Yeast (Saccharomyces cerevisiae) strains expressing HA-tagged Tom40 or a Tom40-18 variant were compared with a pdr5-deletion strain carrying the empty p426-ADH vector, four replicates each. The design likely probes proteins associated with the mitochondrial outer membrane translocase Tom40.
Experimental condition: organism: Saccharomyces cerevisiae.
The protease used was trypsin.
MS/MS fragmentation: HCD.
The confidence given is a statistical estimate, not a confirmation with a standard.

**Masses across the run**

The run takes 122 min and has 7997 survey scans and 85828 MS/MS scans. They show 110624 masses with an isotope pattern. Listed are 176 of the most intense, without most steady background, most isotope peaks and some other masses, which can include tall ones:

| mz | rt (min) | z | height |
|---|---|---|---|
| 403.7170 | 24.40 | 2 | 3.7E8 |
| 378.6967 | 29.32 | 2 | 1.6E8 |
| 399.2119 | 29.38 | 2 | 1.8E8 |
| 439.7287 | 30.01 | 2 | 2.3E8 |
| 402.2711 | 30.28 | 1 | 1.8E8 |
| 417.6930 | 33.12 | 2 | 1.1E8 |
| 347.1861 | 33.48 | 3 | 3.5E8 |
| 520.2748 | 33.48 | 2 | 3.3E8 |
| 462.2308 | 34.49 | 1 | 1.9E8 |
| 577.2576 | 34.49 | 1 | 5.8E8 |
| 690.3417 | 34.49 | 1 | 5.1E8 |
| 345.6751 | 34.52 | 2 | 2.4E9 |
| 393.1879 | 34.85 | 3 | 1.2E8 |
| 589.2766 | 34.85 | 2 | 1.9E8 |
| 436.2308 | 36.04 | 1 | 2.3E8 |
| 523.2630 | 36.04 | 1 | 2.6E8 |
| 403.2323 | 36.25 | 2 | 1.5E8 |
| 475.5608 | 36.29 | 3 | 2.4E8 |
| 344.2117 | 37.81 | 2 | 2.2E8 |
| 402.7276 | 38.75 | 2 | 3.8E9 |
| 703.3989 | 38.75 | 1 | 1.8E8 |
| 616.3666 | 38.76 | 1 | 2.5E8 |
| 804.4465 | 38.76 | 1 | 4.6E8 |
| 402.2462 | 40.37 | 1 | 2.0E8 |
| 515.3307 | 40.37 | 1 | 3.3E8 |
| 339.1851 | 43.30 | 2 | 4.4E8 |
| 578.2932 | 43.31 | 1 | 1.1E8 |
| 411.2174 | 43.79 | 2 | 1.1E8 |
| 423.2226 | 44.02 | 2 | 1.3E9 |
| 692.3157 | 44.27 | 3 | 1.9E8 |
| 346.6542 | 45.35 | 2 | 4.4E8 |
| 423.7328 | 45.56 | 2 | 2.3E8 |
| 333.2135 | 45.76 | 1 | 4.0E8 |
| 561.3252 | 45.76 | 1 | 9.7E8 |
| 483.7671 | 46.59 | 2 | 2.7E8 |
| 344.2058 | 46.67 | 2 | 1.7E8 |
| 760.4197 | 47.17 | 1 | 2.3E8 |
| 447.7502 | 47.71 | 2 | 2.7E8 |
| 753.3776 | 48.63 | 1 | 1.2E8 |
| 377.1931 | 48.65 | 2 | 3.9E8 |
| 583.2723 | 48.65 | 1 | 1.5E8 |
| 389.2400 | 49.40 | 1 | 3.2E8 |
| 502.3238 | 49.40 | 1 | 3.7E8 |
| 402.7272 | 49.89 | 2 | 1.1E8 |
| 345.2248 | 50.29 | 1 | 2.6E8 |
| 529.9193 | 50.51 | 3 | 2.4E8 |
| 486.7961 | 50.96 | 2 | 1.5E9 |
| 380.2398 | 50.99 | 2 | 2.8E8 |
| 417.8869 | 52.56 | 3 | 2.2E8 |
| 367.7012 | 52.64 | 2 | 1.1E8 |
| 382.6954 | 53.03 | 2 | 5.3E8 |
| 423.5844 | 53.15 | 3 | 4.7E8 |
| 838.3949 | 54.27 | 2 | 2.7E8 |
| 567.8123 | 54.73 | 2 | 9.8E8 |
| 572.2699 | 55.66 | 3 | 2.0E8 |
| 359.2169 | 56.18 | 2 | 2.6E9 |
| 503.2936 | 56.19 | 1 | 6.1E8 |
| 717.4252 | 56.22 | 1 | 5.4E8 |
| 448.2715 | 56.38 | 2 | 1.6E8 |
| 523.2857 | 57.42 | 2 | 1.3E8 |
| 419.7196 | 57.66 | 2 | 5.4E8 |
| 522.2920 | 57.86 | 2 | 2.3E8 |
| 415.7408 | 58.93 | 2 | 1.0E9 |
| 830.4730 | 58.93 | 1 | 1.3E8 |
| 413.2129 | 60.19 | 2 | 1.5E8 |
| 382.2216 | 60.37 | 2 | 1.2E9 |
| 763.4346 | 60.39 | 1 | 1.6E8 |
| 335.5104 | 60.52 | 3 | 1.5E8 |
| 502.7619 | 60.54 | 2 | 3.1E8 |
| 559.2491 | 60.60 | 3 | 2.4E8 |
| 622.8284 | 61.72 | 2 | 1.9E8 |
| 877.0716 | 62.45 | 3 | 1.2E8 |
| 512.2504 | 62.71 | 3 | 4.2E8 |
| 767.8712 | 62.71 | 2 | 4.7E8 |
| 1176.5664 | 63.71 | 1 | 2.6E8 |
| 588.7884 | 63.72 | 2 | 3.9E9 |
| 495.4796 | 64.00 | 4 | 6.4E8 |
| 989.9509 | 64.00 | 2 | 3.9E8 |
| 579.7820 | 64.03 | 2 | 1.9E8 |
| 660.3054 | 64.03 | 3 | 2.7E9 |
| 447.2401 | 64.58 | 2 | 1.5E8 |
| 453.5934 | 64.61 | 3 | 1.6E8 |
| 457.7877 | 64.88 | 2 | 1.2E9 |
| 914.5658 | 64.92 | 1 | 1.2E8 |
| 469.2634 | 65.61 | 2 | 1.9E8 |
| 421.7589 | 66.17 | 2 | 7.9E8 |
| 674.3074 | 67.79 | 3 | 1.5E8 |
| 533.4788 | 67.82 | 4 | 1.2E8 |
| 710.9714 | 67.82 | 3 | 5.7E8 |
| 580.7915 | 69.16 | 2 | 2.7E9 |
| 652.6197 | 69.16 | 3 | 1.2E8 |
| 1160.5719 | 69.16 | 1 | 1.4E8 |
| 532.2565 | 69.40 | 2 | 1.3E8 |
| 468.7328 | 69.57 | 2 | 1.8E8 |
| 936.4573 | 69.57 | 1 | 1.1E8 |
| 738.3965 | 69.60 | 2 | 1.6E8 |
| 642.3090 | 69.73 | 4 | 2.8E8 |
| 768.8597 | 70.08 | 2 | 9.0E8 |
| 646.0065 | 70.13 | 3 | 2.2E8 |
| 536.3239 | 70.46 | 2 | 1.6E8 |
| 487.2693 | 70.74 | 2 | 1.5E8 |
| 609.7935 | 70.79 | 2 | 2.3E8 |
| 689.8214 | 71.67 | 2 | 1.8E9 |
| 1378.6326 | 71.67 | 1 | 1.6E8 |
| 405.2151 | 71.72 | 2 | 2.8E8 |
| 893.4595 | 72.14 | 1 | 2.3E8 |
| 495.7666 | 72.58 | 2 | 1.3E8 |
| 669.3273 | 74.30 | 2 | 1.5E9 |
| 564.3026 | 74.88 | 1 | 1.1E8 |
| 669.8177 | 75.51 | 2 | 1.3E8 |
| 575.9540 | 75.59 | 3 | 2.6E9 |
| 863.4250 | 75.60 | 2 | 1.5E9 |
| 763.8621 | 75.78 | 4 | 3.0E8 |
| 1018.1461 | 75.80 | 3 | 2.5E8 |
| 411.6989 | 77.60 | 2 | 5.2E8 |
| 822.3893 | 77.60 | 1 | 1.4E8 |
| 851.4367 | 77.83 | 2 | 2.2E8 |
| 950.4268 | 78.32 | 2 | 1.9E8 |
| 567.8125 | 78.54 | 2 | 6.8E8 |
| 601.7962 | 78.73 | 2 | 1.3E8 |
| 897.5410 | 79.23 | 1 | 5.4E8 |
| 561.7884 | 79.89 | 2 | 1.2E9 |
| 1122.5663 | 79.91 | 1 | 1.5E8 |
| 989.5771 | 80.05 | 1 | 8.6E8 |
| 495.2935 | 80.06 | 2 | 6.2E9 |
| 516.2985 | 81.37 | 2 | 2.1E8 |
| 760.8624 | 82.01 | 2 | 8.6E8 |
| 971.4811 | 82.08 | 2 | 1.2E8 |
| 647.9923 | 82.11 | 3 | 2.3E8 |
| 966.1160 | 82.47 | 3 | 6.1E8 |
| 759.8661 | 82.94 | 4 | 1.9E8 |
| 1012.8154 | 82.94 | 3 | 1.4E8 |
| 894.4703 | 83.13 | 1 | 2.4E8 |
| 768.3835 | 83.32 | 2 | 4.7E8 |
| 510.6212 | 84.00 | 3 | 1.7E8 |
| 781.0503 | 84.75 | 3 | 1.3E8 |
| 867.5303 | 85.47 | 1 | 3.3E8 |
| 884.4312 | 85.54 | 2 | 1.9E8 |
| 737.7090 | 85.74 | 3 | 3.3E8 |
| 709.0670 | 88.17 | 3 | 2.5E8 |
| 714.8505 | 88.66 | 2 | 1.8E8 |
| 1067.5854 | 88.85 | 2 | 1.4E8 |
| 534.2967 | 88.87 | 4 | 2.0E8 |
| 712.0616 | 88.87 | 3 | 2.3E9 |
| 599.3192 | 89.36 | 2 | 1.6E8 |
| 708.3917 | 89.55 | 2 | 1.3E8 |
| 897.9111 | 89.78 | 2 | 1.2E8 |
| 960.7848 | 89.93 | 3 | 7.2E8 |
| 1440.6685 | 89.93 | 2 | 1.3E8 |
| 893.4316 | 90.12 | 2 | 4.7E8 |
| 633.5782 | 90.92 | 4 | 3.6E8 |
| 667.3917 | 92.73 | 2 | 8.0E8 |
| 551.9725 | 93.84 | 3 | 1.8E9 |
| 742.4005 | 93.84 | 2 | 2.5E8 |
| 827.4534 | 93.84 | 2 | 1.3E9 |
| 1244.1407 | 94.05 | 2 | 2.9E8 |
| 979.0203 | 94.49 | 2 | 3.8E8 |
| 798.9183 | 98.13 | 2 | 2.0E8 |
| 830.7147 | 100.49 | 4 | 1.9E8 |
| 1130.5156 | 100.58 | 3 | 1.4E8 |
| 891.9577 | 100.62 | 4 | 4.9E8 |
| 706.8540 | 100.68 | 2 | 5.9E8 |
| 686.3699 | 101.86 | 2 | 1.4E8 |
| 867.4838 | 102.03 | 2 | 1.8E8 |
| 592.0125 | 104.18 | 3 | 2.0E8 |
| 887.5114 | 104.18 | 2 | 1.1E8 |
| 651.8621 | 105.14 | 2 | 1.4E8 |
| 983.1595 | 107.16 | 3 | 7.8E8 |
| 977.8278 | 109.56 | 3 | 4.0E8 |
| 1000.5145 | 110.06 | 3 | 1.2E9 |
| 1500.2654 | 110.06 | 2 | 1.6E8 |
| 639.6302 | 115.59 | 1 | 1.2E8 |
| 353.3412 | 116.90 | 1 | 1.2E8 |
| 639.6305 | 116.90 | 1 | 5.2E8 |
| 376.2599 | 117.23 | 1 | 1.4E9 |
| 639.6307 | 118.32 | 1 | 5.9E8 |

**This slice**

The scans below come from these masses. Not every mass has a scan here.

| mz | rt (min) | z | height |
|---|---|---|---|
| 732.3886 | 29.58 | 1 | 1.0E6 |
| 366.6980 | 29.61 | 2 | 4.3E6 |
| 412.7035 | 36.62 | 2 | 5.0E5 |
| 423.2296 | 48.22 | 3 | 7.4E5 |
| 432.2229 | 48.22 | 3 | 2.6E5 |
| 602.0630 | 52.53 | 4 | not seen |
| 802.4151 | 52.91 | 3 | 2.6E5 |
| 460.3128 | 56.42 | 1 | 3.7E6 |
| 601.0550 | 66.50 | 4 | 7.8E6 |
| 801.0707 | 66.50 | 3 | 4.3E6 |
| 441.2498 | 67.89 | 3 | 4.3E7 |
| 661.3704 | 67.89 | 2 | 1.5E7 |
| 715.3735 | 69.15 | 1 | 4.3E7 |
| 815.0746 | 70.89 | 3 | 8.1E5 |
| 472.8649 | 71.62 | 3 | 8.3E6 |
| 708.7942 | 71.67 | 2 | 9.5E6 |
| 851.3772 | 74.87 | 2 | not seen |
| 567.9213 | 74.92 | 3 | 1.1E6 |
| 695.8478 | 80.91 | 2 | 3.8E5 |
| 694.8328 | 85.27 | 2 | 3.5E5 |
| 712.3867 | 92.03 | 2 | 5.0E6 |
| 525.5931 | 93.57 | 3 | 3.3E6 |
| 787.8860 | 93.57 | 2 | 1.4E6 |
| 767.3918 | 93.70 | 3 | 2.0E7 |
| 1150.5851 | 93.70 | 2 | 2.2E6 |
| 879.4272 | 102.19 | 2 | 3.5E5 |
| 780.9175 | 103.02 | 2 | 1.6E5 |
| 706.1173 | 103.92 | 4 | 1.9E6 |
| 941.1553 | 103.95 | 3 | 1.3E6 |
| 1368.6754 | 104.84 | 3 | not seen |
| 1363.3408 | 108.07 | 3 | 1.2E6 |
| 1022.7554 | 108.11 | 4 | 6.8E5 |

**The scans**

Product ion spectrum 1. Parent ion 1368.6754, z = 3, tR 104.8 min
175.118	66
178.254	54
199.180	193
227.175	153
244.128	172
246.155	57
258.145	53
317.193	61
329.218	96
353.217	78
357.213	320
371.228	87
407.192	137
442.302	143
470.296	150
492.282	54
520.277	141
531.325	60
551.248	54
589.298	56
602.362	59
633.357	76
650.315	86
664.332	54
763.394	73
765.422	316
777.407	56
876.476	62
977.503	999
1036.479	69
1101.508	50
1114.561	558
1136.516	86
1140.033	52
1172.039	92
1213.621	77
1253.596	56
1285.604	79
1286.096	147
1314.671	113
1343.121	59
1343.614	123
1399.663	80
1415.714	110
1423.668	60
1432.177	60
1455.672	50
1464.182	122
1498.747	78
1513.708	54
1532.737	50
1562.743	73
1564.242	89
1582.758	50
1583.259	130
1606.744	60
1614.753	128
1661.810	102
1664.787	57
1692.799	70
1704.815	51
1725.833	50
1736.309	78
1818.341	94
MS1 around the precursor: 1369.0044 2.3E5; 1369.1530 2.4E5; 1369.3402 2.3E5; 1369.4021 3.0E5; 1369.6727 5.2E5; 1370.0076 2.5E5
What it could be:
- IISGVYSGVTTVELDNLAAETC[+71.0371]AYM[+15.9949]TTVHPDYATLAAR | 90%
Ions assigned: 977.503 is y9, 1114.561 is y10, 357.213 is int(ISGV), 765.422 is y7, 199.180 is a2, 244.128 is int(SGV), 227.175 is b2, 470.296 is b5, 1286.096 is y23^2+i, 442.302 is a5, 407.192 is int(SGVY), 1583.259 is y29-64^2+i, 1614.753 is y29^2, 1343.614 is y24^2+i, 1464.182 is y26^2, 1314.671 is y12, 1415.714 is y13, 1172.039 is y21^2, 1564.242 is b29^2, 371.228 is b4, 1136.516 is y20^2, 1399.663 is y25^2, 1285.604 is y23^2, 1736.309 is y32^2, 353.217 is b4-18, 1213.621 is y11, 633.357 is b6, 1562.743 is y14, 1692.799 is y31^2, 1036.479 is y18^2, 175.118 is y1, 876.476 is b9, 317.193 is y3, 1432.177 is y26-64^2, 531.325 is y5, 602.362 is y6, 1343.121 is y24^2, 246.155 is y2, 777.407 is b8, 1253.596 is y23-64^2, 1513.708 is y27^2, 258.145 is int(ISG), 1140.033 is y21-64^2, 1455.672 is y26-17^2, 1725.833 is y15, 1582.758 is y29-64^2

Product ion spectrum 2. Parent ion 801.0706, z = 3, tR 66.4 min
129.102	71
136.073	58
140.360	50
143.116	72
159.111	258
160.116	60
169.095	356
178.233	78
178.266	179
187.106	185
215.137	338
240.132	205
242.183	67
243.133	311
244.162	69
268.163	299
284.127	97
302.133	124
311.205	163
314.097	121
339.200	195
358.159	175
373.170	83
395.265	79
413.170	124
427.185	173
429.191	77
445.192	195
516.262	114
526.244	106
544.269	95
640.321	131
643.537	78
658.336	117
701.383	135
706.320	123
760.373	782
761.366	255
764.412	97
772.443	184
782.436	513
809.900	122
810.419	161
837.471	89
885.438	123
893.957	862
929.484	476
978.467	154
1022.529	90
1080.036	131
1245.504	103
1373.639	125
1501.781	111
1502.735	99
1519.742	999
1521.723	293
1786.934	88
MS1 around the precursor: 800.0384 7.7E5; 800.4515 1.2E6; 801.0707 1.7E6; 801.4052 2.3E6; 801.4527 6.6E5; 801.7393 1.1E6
What it could be:
- LEDSVAPAVPTETIKEDSDEKK | 90%
Ions assigned: 1519.742 is y13, 893.957 is y16^2, 760.373 is y13^2, 929.484 is y17^2, 169.095 is int(AP), 215.137 is a2, 243.133 is b2, 268.163 is int(VAP), 159.111 is int(SV-28), 240.132 is int(APA), 445.192 is b4, 339.200 is int(VAPA), 187.106 is int(SV), 358.159 is b3, 427.185 is b4-18, 978.467 is y8, 1080.036 is y20^2, 302.133 is int(DSV), 885.438 is y16-17^2, 809.900 is y14^2, 516.262 is a5, 526.244 is b5-18, 1502.735 is y13-17, 544.269 is b5, 1022.529 is y19^2, 1786.934 is y16, 373.170 is int(KED), 129.102 is y1-18, 242.183 is int(IK), 160.116 is int(SV-28)+i

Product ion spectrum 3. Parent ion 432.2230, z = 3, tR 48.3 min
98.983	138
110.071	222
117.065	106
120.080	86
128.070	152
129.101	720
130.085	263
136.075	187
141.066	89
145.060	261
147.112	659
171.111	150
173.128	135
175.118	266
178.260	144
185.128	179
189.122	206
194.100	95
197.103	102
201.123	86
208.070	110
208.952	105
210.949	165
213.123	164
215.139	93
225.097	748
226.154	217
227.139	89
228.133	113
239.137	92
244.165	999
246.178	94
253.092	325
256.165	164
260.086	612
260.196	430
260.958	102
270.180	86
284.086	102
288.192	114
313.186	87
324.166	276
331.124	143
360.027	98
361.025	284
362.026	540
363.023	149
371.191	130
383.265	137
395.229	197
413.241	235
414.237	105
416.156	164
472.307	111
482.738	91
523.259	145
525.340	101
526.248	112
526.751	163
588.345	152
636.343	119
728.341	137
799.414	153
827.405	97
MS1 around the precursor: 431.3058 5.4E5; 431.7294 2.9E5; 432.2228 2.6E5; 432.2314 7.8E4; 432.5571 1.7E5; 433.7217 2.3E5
What it could be:
- SHVAQLYHDPK | 99%
Ions assigned: 244.165 is y2, 225.097 is b2, 129.101 is y1-18, 147.112 is y1, 324.166 is b3, 130.085 is y1-17, 110.071 is imm. H, 226.154 is y2-18, 136.075 is imm. Y, 416.156 is int(YHD), 799.414 is b7, 523.259 is b5, 636.343 is b6, 526.248 is b9^2, 197.103 is a2, 227.139 is y2-17, 313.186 is int(AQL)

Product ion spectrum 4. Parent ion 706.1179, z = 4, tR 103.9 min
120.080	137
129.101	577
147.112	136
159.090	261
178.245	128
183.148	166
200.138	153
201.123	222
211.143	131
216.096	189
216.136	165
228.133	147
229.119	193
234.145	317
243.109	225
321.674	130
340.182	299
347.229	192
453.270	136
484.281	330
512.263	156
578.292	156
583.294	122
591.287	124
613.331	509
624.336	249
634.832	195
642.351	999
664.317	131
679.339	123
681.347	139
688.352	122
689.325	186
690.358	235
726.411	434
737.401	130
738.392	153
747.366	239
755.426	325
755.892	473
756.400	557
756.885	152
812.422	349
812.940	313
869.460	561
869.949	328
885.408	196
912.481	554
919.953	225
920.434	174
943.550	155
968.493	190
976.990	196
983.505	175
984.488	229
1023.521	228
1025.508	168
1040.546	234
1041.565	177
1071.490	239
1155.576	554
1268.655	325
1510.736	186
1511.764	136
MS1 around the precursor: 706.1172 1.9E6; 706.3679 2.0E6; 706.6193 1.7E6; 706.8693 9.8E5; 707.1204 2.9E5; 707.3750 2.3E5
What it could be:
- SSKPLELNNTNINQLDQWIEHLSK | 99%
Ions assigned: 642.351 is b6, 129.101 is y1-18, 869.460 is b8, 756.400 is y12^2+i, 912.481 is y7, 1155.576 is y9, 613.331 is y5, 755.892 is y12^2, 726.411 is y6, 812.422 is y13^2, 484.281 is y4, 755.426 is b7, 1268.655 is y10, 234.145 is y2, 340.182 is int(PLE), 159.090 is imm. W, 624.336 is b6-18, 747.366 is y12-17^2, 690.358 is y11-17^2, 1040.546 is y8, 1023.521 is y8-17, 243.109 is int(NQ), 919.953 is y15^2, 201.123 is int(LS), 976.990 is y16^2, 634.832 is y10^2, 229.119 is int(LD), 347.229 is y3, 968.493 is y16-17^2, 216.096 is int(NT), 1510.736 is y12, 983.505 is b9, 1025.508 is y17-17^2, 183.148 is int(PL-28), 216.136 is y2-18, 578.292 is y9^2, 512.263 is y8-17^2, 738.392 is b7-17, 200.138 is int(LN-28), 228.133 is int(LN), 147.112 is y1, 453.270 is int(PLEL), 211.143 is int(PL), 321.674 is b6^2, 737.401 is b7-18, 591.287 is b11-17^2

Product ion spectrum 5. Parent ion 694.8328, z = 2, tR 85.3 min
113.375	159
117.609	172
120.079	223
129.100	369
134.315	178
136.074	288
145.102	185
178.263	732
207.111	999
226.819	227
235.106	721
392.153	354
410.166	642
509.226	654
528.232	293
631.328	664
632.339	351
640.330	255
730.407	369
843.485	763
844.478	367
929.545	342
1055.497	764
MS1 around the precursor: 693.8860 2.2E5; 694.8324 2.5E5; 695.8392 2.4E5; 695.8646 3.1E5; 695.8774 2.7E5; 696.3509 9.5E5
What it could be:
- SFVTDDIDVYSK | 60%
- something unlisted | 40%
Ions assigned: 207.111 is a2, 1055.497 is y9, 235.106 is b2, 136.074 is imm. Y, 120.079 is imm. F

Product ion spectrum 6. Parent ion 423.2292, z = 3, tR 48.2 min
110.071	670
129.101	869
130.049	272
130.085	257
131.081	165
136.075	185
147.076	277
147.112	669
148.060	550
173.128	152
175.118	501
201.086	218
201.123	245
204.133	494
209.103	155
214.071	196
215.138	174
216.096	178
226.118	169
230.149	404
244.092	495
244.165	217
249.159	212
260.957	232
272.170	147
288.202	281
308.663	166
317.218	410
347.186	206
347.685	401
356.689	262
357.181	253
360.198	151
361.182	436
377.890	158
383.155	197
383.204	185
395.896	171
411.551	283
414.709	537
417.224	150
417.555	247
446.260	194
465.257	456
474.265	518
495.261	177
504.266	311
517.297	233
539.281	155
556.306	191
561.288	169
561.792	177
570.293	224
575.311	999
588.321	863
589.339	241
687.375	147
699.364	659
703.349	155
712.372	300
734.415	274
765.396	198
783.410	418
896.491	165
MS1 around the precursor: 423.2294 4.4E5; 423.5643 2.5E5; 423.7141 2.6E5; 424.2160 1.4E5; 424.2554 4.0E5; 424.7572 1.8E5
What it could be:
- KNEIAHTIGER | 99%
Ions assigned: 575.311 is y5, 110.071 is imm. H, 474.265 is y4, 175.118 is y1, 361.182 is y3, 783.410 is y7, 347.685 is y6-18^2, 504.266 is y9-18^2, 712.372 is y6, 356.689 is y6^2, 417.555 is parent-17^3, 570.293 is y10^2, 347.186 is b6^2, 765.396 is y7-18, 556.306 is b5, 383.204 is y7-18^2, 561.792 is y10-18^2+i, 561.288 is y10-18^2, 226.118 is b2-17, 896.491 is y8, 539.281 is b5-17, 417.224 is parent-18^3

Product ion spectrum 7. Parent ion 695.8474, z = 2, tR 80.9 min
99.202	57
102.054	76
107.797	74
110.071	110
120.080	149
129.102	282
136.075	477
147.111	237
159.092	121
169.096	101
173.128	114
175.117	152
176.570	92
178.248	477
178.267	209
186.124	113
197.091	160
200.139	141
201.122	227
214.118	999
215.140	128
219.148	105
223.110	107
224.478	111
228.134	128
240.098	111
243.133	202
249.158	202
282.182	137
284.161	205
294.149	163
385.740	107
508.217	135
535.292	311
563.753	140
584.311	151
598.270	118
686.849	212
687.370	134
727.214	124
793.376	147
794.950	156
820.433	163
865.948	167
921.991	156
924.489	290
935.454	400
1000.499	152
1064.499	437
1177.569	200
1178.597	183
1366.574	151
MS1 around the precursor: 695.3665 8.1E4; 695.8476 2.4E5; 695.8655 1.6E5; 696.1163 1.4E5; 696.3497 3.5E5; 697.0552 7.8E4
What it could be:
- VNIEDGLDGAIM[+15.9949]K | 99%
Ions assigned: 214.118 is b2, 1064.499 is y10, 935.454 is y9, 535.292 is y5, 129.102 is y1-18, 147.111 is y1, 686.849 is parent-18^2, 1177.569 is y11, 294.149 is y2, 820.433 is y8, 197.091 is b2-17, 1000.499 is y10-64, 186.124 is a2, 102.054 is imm. E

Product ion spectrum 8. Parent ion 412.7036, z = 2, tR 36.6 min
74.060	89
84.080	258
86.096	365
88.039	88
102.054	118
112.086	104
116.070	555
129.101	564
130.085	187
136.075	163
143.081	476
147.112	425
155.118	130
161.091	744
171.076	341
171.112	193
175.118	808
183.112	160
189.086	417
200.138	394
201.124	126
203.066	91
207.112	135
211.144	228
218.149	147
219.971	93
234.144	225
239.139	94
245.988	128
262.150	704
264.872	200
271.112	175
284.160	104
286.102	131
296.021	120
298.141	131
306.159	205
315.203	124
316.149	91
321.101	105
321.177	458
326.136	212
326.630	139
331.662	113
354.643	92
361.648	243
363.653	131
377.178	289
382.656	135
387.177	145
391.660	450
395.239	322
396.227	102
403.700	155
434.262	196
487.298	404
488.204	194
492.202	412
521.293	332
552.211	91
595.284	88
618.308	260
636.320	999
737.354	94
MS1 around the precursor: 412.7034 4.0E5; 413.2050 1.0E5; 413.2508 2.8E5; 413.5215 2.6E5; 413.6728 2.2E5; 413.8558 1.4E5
What it could be:
- STDSLSSK | 99%
Ions assigned: 636.320 is y6, 161.091 is a2, 129.101 is y1-18, 321.177 is y3, 147.112 is y1, 189.086 is b2, 86.096 is imm. L/I, 171.076 is b2-18, 521.293 is y5, 618.308 is y6-18, 84.080 is imm. K-17, 234.144 is y2, 434.262 is y4, 130.085 is y1-17, 403.700 is parent-18^2, 286.102 is b3-18, 298.141 is int(DSL-18), 316.149 is int(DSL), 74.060 is imm. T, 88.039 is imm. D

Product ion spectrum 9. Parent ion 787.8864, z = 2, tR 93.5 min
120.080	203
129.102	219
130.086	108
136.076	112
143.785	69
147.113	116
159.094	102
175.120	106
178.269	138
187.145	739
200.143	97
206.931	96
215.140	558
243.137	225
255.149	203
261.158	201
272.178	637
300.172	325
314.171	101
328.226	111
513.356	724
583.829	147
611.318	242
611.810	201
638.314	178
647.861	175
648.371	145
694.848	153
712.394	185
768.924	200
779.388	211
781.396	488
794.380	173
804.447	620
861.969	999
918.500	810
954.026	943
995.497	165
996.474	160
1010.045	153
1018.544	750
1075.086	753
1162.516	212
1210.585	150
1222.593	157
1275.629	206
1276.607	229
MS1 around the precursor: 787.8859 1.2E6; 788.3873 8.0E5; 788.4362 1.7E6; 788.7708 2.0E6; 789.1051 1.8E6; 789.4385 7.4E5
What it could be:
- WLLEDHPEFFNK | 99%
Ions assigned: 272.178 is a2, 781.396 is y6, 300.172 is b2, 129.102 is y1-18, 1162.516 is y9, 120.080 is imm. F, 261.158 is y2, 638.314 is y10^2, 794.380 is b6, 694.848 is y11^2, 147.113 is y1, 130.086 is y1-17, 159.094 is imm. W

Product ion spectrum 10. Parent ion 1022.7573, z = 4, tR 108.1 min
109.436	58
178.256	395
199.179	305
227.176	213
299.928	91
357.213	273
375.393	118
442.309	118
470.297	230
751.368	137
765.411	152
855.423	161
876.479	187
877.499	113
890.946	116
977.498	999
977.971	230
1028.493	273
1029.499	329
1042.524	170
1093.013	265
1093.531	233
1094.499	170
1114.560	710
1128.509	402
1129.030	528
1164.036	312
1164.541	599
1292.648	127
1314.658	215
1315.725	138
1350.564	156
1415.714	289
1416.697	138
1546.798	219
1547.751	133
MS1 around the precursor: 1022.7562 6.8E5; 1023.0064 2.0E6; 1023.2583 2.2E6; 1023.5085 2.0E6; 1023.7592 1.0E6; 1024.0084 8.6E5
Compared with scan 1, this peptide measures about 16.00 Da lighter. The peaks in common include that scan's b2, b5, b9, y7, y9, y10, y12 and y13. Moved by the same mass, divided by the ion's charge: scan 1's y18^2 to 1028.493, y20^2 to 1128.509, y21^2 to 1164.036.
What it could be:
- IISGVYSGVTTVELDNLAAETC[+71.0371]AYMTTVHPDYATLAAR | 90%
Ions assigned: 977.498 is y9, 1114.560 is y10, 1164.541 is y21^2+i, 1128.509 is y20^2, 1164.036 is y21^2, 199.179 is a2, 1415.714 is y13, 1028.493 is y18^2, 357.213 is int(ISGV), 1093.013 is y19^2, 470.297 is b5, 977.971 is y17^2, 1546.798 is y14, 1314.658 is y12, 227.176 is b2, 876.479 is b9, 855.423 is y15^2, 765.411 is y7, 1547.751 is b29-17^2, 890.946 is y16^2

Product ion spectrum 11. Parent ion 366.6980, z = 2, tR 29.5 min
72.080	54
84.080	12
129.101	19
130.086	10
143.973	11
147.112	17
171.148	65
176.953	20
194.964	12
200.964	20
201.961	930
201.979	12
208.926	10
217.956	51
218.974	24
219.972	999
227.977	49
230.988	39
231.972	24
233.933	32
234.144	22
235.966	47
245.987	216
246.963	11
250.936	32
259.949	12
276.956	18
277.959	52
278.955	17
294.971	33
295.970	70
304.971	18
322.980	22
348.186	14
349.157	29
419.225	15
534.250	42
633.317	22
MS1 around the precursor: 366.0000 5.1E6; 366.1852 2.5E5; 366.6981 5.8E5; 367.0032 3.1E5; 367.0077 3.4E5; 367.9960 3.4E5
What it could be:
- VVDANSK | 90%
Ions assigned: 171.148 is a2, 72.080 is imm. V, 534.250 is y5, 234.144 is y2, 633.317 is y6, 129.101 is y1-18, 147.112 is y1, 419.225 is y4, 348.186 is y3, 84.080 is imm. K-17, 130.086 is y1-17

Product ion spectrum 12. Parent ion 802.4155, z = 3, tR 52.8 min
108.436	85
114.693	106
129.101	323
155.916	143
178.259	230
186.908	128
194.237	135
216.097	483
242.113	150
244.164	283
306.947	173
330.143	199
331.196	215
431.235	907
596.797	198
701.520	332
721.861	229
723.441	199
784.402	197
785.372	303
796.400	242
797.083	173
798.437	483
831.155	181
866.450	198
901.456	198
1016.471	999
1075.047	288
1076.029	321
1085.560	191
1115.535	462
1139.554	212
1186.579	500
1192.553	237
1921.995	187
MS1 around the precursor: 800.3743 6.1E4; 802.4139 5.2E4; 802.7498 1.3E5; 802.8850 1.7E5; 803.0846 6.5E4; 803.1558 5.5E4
What it could be:
- KQDTTTPVVDKHEQPQIESPK | 90%
Ions assigned: 798.437 is y7, 129.101 is y1-18, 1075.047 is y19^2, 244.164 is y2, 796.400 is parent-18^3, 331.196 is y3, 596.797 is y10^2, 1085.560 is b10

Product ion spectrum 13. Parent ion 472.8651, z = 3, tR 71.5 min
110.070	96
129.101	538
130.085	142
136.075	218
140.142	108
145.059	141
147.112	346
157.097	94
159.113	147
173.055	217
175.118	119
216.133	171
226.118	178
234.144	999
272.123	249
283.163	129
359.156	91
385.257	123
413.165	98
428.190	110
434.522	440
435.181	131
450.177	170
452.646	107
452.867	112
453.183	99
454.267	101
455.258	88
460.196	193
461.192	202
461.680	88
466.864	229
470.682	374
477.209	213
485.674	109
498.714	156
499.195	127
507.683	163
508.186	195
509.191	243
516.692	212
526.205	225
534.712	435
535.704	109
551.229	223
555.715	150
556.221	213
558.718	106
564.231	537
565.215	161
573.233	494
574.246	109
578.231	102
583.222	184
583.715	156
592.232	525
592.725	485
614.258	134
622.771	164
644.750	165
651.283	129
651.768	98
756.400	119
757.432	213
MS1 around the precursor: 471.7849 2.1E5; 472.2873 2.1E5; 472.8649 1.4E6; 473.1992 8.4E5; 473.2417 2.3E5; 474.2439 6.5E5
What it could be:
- DGVLDSVTDQDSK and a calcium ion in place of two protons (+37.947 Da), position not fixed by the fragments | 90%
Ions assigned: 234.144 is y2, 129.101 is y1-18, 564.231 is y10-18^2, 573.233 is y10^2, 434.522 is y12^3, 147.112 is y1, 272.123 is b3, 466.864 is parent-18^3, 173.055 is b2, 516.692 is y9^2, 508.186 is y9-18^2+i, 216.133 is y2-18, 622.771 is y11^2, 507.683 is y9-18^2, 130.085 is y1-17, 145.059 is a2, 614.258 is y11-17^2, 651.283 is y12^2, 574.246 is y5-18

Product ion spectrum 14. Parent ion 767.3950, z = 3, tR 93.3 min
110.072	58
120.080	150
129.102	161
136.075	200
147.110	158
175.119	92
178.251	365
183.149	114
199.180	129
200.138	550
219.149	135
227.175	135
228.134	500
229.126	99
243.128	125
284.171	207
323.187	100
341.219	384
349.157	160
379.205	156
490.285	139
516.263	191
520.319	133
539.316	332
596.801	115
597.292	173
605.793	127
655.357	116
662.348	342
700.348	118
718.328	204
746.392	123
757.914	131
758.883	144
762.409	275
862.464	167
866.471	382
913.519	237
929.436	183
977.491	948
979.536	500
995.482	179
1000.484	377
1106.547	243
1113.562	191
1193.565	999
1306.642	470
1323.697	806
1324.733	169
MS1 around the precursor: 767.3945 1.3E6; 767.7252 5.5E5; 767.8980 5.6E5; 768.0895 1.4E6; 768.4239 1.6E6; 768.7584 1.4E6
What it could be:
- KMNTYKNLLSESGAFVHGFR with an M+1 precursor | 90%
Ions assigned: 1193.565 is y11, 977.491 is y9, 1306.642 is y12, 341.219 is int(NLL), 762.409 is y6, 1106.547 is y10, 136.075 is imm. Y, 516.263 is y4, 597.292 is y11^2, 379.205 is y3, 120.080 is imm. F, 758.883 is y14-17^2, 175.119 is y1, 110.072 is imm. H

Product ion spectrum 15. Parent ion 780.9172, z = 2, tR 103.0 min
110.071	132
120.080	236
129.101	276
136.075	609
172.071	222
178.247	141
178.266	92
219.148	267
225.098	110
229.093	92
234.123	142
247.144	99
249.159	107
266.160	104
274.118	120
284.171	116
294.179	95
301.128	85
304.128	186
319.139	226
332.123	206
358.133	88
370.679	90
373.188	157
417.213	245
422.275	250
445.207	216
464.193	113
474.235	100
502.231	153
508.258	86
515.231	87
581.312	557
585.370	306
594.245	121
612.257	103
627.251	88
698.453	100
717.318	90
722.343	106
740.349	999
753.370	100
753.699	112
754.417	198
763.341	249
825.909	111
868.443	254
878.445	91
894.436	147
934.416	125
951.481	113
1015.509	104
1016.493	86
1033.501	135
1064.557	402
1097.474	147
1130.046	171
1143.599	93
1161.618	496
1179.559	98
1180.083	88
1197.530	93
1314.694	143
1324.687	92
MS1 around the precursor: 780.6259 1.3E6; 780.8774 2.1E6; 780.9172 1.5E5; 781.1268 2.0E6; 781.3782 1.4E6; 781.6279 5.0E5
What it could be:
- VFSADDDLLPLSIR | 60%
- something unlisted | 40%
Ions assigned: 585.370 is y5, 219.148 is a2, 120.080 is imm. F, 502.231 is b5-18, 1314.694 is y12, 698.453 is y6, 247.144 is b2

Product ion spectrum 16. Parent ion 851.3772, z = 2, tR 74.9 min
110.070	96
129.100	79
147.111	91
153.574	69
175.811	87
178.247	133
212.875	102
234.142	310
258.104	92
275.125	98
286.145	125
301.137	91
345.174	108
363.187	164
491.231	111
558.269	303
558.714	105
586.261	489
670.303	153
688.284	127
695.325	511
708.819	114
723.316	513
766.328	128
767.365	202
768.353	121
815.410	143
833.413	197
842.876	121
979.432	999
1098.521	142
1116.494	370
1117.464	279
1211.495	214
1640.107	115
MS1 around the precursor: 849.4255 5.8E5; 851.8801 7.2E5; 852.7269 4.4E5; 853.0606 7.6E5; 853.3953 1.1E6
What it could be:
- GLDYHHPDFEQESK | 99%
Ions assigned: 979.432 is y8, 723.316 is b6, 695.325 is a6, 586.261 is b5, 1116.494 is y9, 234.142 is y2, 558.269 is a5, 1211.495 is b10, 767.365 is y6, 363.187 is y3, 766.328 is y12^2, 286.145 is b3, 842.876 is parent-17^2, 708.819 is y11^2, 345.174 is y3-18, 275.125 is int(HH), 110.070 is imm. H, 147.111 is y1, 129.100 is y1-18

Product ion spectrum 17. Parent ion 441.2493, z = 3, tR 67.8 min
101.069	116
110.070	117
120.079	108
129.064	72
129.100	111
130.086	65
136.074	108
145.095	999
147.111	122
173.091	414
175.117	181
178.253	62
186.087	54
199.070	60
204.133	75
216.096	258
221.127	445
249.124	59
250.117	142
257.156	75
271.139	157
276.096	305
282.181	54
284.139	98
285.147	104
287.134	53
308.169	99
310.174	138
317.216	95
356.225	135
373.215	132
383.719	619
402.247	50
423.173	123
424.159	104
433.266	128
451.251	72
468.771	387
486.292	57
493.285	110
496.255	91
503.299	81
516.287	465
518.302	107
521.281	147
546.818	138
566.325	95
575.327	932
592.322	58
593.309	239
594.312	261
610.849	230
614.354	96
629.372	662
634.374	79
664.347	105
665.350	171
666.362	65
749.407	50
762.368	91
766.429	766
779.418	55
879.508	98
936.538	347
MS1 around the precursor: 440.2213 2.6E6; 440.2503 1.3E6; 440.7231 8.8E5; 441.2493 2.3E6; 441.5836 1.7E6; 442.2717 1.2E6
What it could be:
- TAGGVGLHINNIR | 99%
Ions assigned: 145.095 is a2, 575.327 is y11^2, 766.429 is y6, 629.372 is y5, 383.719 is y6^2, 516.287 is y4, 173.091 is b2, 468.771 is y8^2, 936.538 is y8, 610.849 is y12^2, 175.117 is y1, 271.139 is int(GGVG), 546.818 is y10^2, 110.070 is imm. H, 101.069 is int(AG-28), 518.302 is y9^2, 308.169 is int(GLH), 879.508 is y7, 129.064 is int(AG), 186.087 is int(AGG), 287.134 is b4, 402.247 is y3, 749.407 is y6-17

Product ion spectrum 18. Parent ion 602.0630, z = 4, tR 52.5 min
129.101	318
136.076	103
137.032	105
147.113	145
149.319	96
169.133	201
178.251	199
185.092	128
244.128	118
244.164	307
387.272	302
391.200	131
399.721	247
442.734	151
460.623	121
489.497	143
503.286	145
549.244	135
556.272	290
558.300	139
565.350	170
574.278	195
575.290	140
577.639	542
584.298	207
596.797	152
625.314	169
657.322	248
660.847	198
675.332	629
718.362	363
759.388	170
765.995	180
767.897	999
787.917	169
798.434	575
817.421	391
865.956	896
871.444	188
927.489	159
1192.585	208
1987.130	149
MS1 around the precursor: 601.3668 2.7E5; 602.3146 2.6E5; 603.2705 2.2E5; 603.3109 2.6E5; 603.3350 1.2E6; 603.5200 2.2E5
Same neutral mass as scan 12, at another charge and at about the same time. Shared peaks include scan 12's y2, y7 and y10^2.
What it could be:
- KQDTTTPVVDKHEQPQIESPK | 98%
Ions assigned: 767.897 is y13^2, 865.956 is y15^2, 675.332 is b6, 798.434 is y7, 577.639 is y15^3, 817.421 is y14^2, 718.362 is y12^2, 129.101 is y1-18, 244.164 is y2, 556.272 is b5-18, 657.322 is b6-18, 399.721 is y7^2, 1192.585 is y10, 660.847 is y11^2, 574.278 is b5, 871.444 is b8, 759.388 is y13-17^2, 596.797 is y10^2, 147.113 is y1, 185.092 is int(SP), 244.128 is int(DK)

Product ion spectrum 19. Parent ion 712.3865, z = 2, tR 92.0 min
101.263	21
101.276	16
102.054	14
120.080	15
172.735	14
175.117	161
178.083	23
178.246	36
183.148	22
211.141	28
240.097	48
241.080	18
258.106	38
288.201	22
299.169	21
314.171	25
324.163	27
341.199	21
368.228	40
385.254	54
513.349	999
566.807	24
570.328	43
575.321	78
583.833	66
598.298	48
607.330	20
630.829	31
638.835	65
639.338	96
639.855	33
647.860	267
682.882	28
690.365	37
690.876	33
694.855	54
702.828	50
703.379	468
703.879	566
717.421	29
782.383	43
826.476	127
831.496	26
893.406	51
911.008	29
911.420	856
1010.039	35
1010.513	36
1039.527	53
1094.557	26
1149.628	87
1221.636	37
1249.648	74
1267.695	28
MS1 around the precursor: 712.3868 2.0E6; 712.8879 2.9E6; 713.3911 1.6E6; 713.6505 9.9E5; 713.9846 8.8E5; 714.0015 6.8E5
What it could be:
- EQPSRPTDKPLR | 99%
Ions assigned: 513.349 is y4, 911.420 is b8, 703.879 is parent-17^2, 703.379 is parent-18^2, 647.860 is y11^2, 175.117 is y1, 826.476 is y7, 1149.628 is y10-17, 575.321 is y10-17^2, 1249.648 is b11, 583.833 is y10^2, 385.254 is y3, 1039.527 is b9, 893.406 is b8-18, 240.097 is b2-18, 598.298 is b5, 368.228 is y3-17, 258.106 is b2, 211.141 is int(PL), 183.148 is int(PL-28), 288.201 is y2, 241.080 is b2-17, 102.054 is a1

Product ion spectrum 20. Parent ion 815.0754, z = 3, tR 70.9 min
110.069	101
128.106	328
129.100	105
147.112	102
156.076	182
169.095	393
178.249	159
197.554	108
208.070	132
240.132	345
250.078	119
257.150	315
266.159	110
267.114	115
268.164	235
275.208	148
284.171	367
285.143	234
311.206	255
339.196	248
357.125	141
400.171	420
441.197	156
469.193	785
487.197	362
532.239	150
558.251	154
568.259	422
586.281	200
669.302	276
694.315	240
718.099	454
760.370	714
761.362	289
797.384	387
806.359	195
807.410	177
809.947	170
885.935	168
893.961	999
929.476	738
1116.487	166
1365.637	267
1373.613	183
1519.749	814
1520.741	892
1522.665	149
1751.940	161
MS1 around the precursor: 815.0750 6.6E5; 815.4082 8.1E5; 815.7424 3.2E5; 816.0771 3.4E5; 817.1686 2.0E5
What it could be:
- [+42.0106]-LEDSVAPAVPTETIKEDSDEKK | 40%
- something unlisted | 60%
Ions assigned: 893.961 is y16^2, 1520.741 is y13+i, 1519.749 is y13, 469.193 is b4-18, 929.476 is y17^2, 760.370 is y13^2, 568.259 is b5-18, 400.171 is b3, 169.095 is int(AP), 487.197 is b4, 240.132 is int(APA), 128.106 is a1, 257.150 is a2, 268.164 is int(VAP), 285.143 is b2, 586.281 is b5, 275.208 is y2, 147.112 is y1

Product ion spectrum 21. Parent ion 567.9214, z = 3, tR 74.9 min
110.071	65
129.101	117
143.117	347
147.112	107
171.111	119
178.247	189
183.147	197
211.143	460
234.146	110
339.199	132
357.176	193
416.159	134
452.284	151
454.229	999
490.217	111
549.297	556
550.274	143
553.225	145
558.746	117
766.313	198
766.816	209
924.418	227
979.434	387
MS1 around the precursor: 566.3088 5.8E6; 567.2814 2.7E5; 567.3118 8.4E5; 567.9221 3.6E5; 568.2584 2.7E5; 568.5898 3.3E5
The same neutral mass as scan 16, at another charge and at about the same time. Recurring here: that scan's y1, y2, y8 and y12^2.
What it could be:
- GLDYHHPDFEQESK | 90%
Ions assigned: 979.434 is y8, 143.117 is a2, 766.816 is y12^2+i, 766.313 is y12^2, 171.111 is b2, 129.101 is y1-18, 558.746 is y9^2, 490.217 is y8^2, 234.146 is y2, 147.112 is y1, 110.071 is imm. H

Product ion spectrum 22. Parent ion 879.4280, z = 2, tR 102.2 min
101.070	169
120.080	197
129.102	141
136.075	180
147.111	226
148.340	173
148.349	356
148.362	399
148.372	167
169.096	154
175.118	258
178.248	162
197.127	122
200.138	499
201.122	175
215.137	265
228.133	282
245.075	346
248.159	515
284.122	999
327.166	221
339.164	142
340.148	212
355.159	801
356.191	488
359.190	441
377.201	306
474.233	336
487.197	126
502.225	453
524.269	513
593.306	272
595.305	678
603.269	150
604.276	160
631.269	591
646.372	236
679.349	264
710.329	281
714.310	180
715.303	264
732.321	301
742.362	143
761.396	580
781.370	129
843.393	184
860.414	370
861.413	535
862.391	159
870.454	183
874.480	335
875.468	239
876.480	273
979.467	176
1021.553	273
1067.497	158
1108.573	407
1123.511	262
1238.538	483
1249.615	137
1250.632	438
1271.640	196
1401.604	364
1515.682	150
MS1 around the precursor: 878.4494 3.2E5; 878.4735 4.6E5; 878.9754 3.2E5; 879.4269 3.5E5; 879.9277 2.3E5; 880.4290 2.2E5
What it could be:
- EIDEYSFLN[+0.9840]GITDLK | 98%
Ions assigned: 761.396 is y7, 1108.573 is y10, 874.480 is y8, 1021.553 is y9, 215.137 is a2, 646.372 is y6, 147.111 is y1, 340.148 is b3-18, 120.080 is imm. F, 1271.640 is y11, 136.075 is imm. Y, 129.102 is y1-18, 487.197 is b4

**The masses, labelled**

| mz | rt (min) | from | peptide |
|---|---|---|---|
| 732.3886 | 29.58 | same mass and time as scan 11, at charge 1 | VVDANSK |
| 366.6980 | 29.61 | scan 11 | VVDANSK |
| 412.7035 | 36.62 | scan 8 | STDSLSSK |
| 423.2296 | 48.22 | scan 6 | KNEIAHTIGER |
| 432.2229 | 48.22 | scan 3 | SHVAQLYHDPK |
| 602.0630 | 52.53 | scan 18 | KQDTTTPVVDKHEQPQIESPK |
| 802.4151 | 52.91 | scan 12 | KQDTTTPVVDKHEQPQIESPK |
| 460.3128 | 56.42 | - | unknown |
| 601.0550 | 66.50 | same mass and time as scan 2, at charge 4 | LEDSVAPAVPTETIKEDSDEKK |
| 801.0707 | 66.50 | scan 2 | LEDSVAPAVPTETIKEDSDEKK |
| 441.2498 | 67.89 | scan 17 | TAGGVGLHINNIR |
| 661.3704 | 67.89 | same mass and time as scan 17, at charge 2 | TAGGVGLHINNIR |
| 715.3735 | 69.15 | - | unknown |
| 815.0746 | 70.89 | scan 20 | [+42.0106]-LEDSVAPAVPTETIKEDSDEKK (only a guess) |
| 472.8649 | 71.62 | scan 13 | DGVLDSVTDQDSK, carrying a calcium ion in place of two protons (+37.947 Da) at an undetermined site |
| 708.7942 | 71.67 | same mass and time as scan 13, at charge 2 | DGVLDSVTDQDSK and a calcium ion in place of two protons (+37.947 Da), position not fixed by the fragments |
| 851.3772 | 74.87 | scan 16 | GLDYHHPDFEQESK |
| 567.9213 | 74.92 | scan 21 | GLDYHHPDFEQESK |
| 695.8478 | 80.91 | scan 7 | VNIEDGLDGAIM[+15.9949]K |
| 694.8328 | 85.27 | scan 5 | SFVTDDIDVYSK (uncertain) |
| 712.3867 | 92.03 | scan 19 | EQPSRPTDKPLR |
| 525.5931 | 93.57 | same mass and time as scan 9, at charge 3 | WLLEDHPEFFNK |
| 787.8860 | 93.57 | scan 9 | WLLEDHPEFFNK |
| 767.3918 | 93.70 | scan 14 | KMNTYKNLLSESGAFVHGFR with an M+1 precursor |
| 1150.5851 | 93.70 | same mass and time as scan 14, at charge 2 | KMNTYKNLLSESGAFVHGFR with an M+1 precursor |
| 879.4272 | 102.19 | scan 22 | EIDEYSFLN[+0.9840]GITDLK |
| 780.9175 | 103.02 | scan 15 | VFSADDDLLPLSIR (uncertain) |
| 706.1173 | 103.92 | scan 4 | SSKPLELNNTNINQLDQWIEHLSK |
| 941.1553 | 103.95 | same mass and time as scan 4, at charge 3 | SSKPLELNNTNINQLDQWIEHLSK |
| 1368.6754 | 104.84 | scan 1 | IISGVYSGVTTVELDNLAAETC[+71.0371]AYM[+15.9949]TTVHPDYATLAAR |
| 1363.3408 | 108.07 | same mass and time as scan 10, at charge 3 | IISGVYSGVTTVELDNLAAETC[+71.0371]AYMTTVHPDYATLAAR |
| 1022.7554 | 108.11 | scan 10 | IISGVYSGVTTVELDNLAAETC[+71.0371]AYMTTVHPDYATLAAR |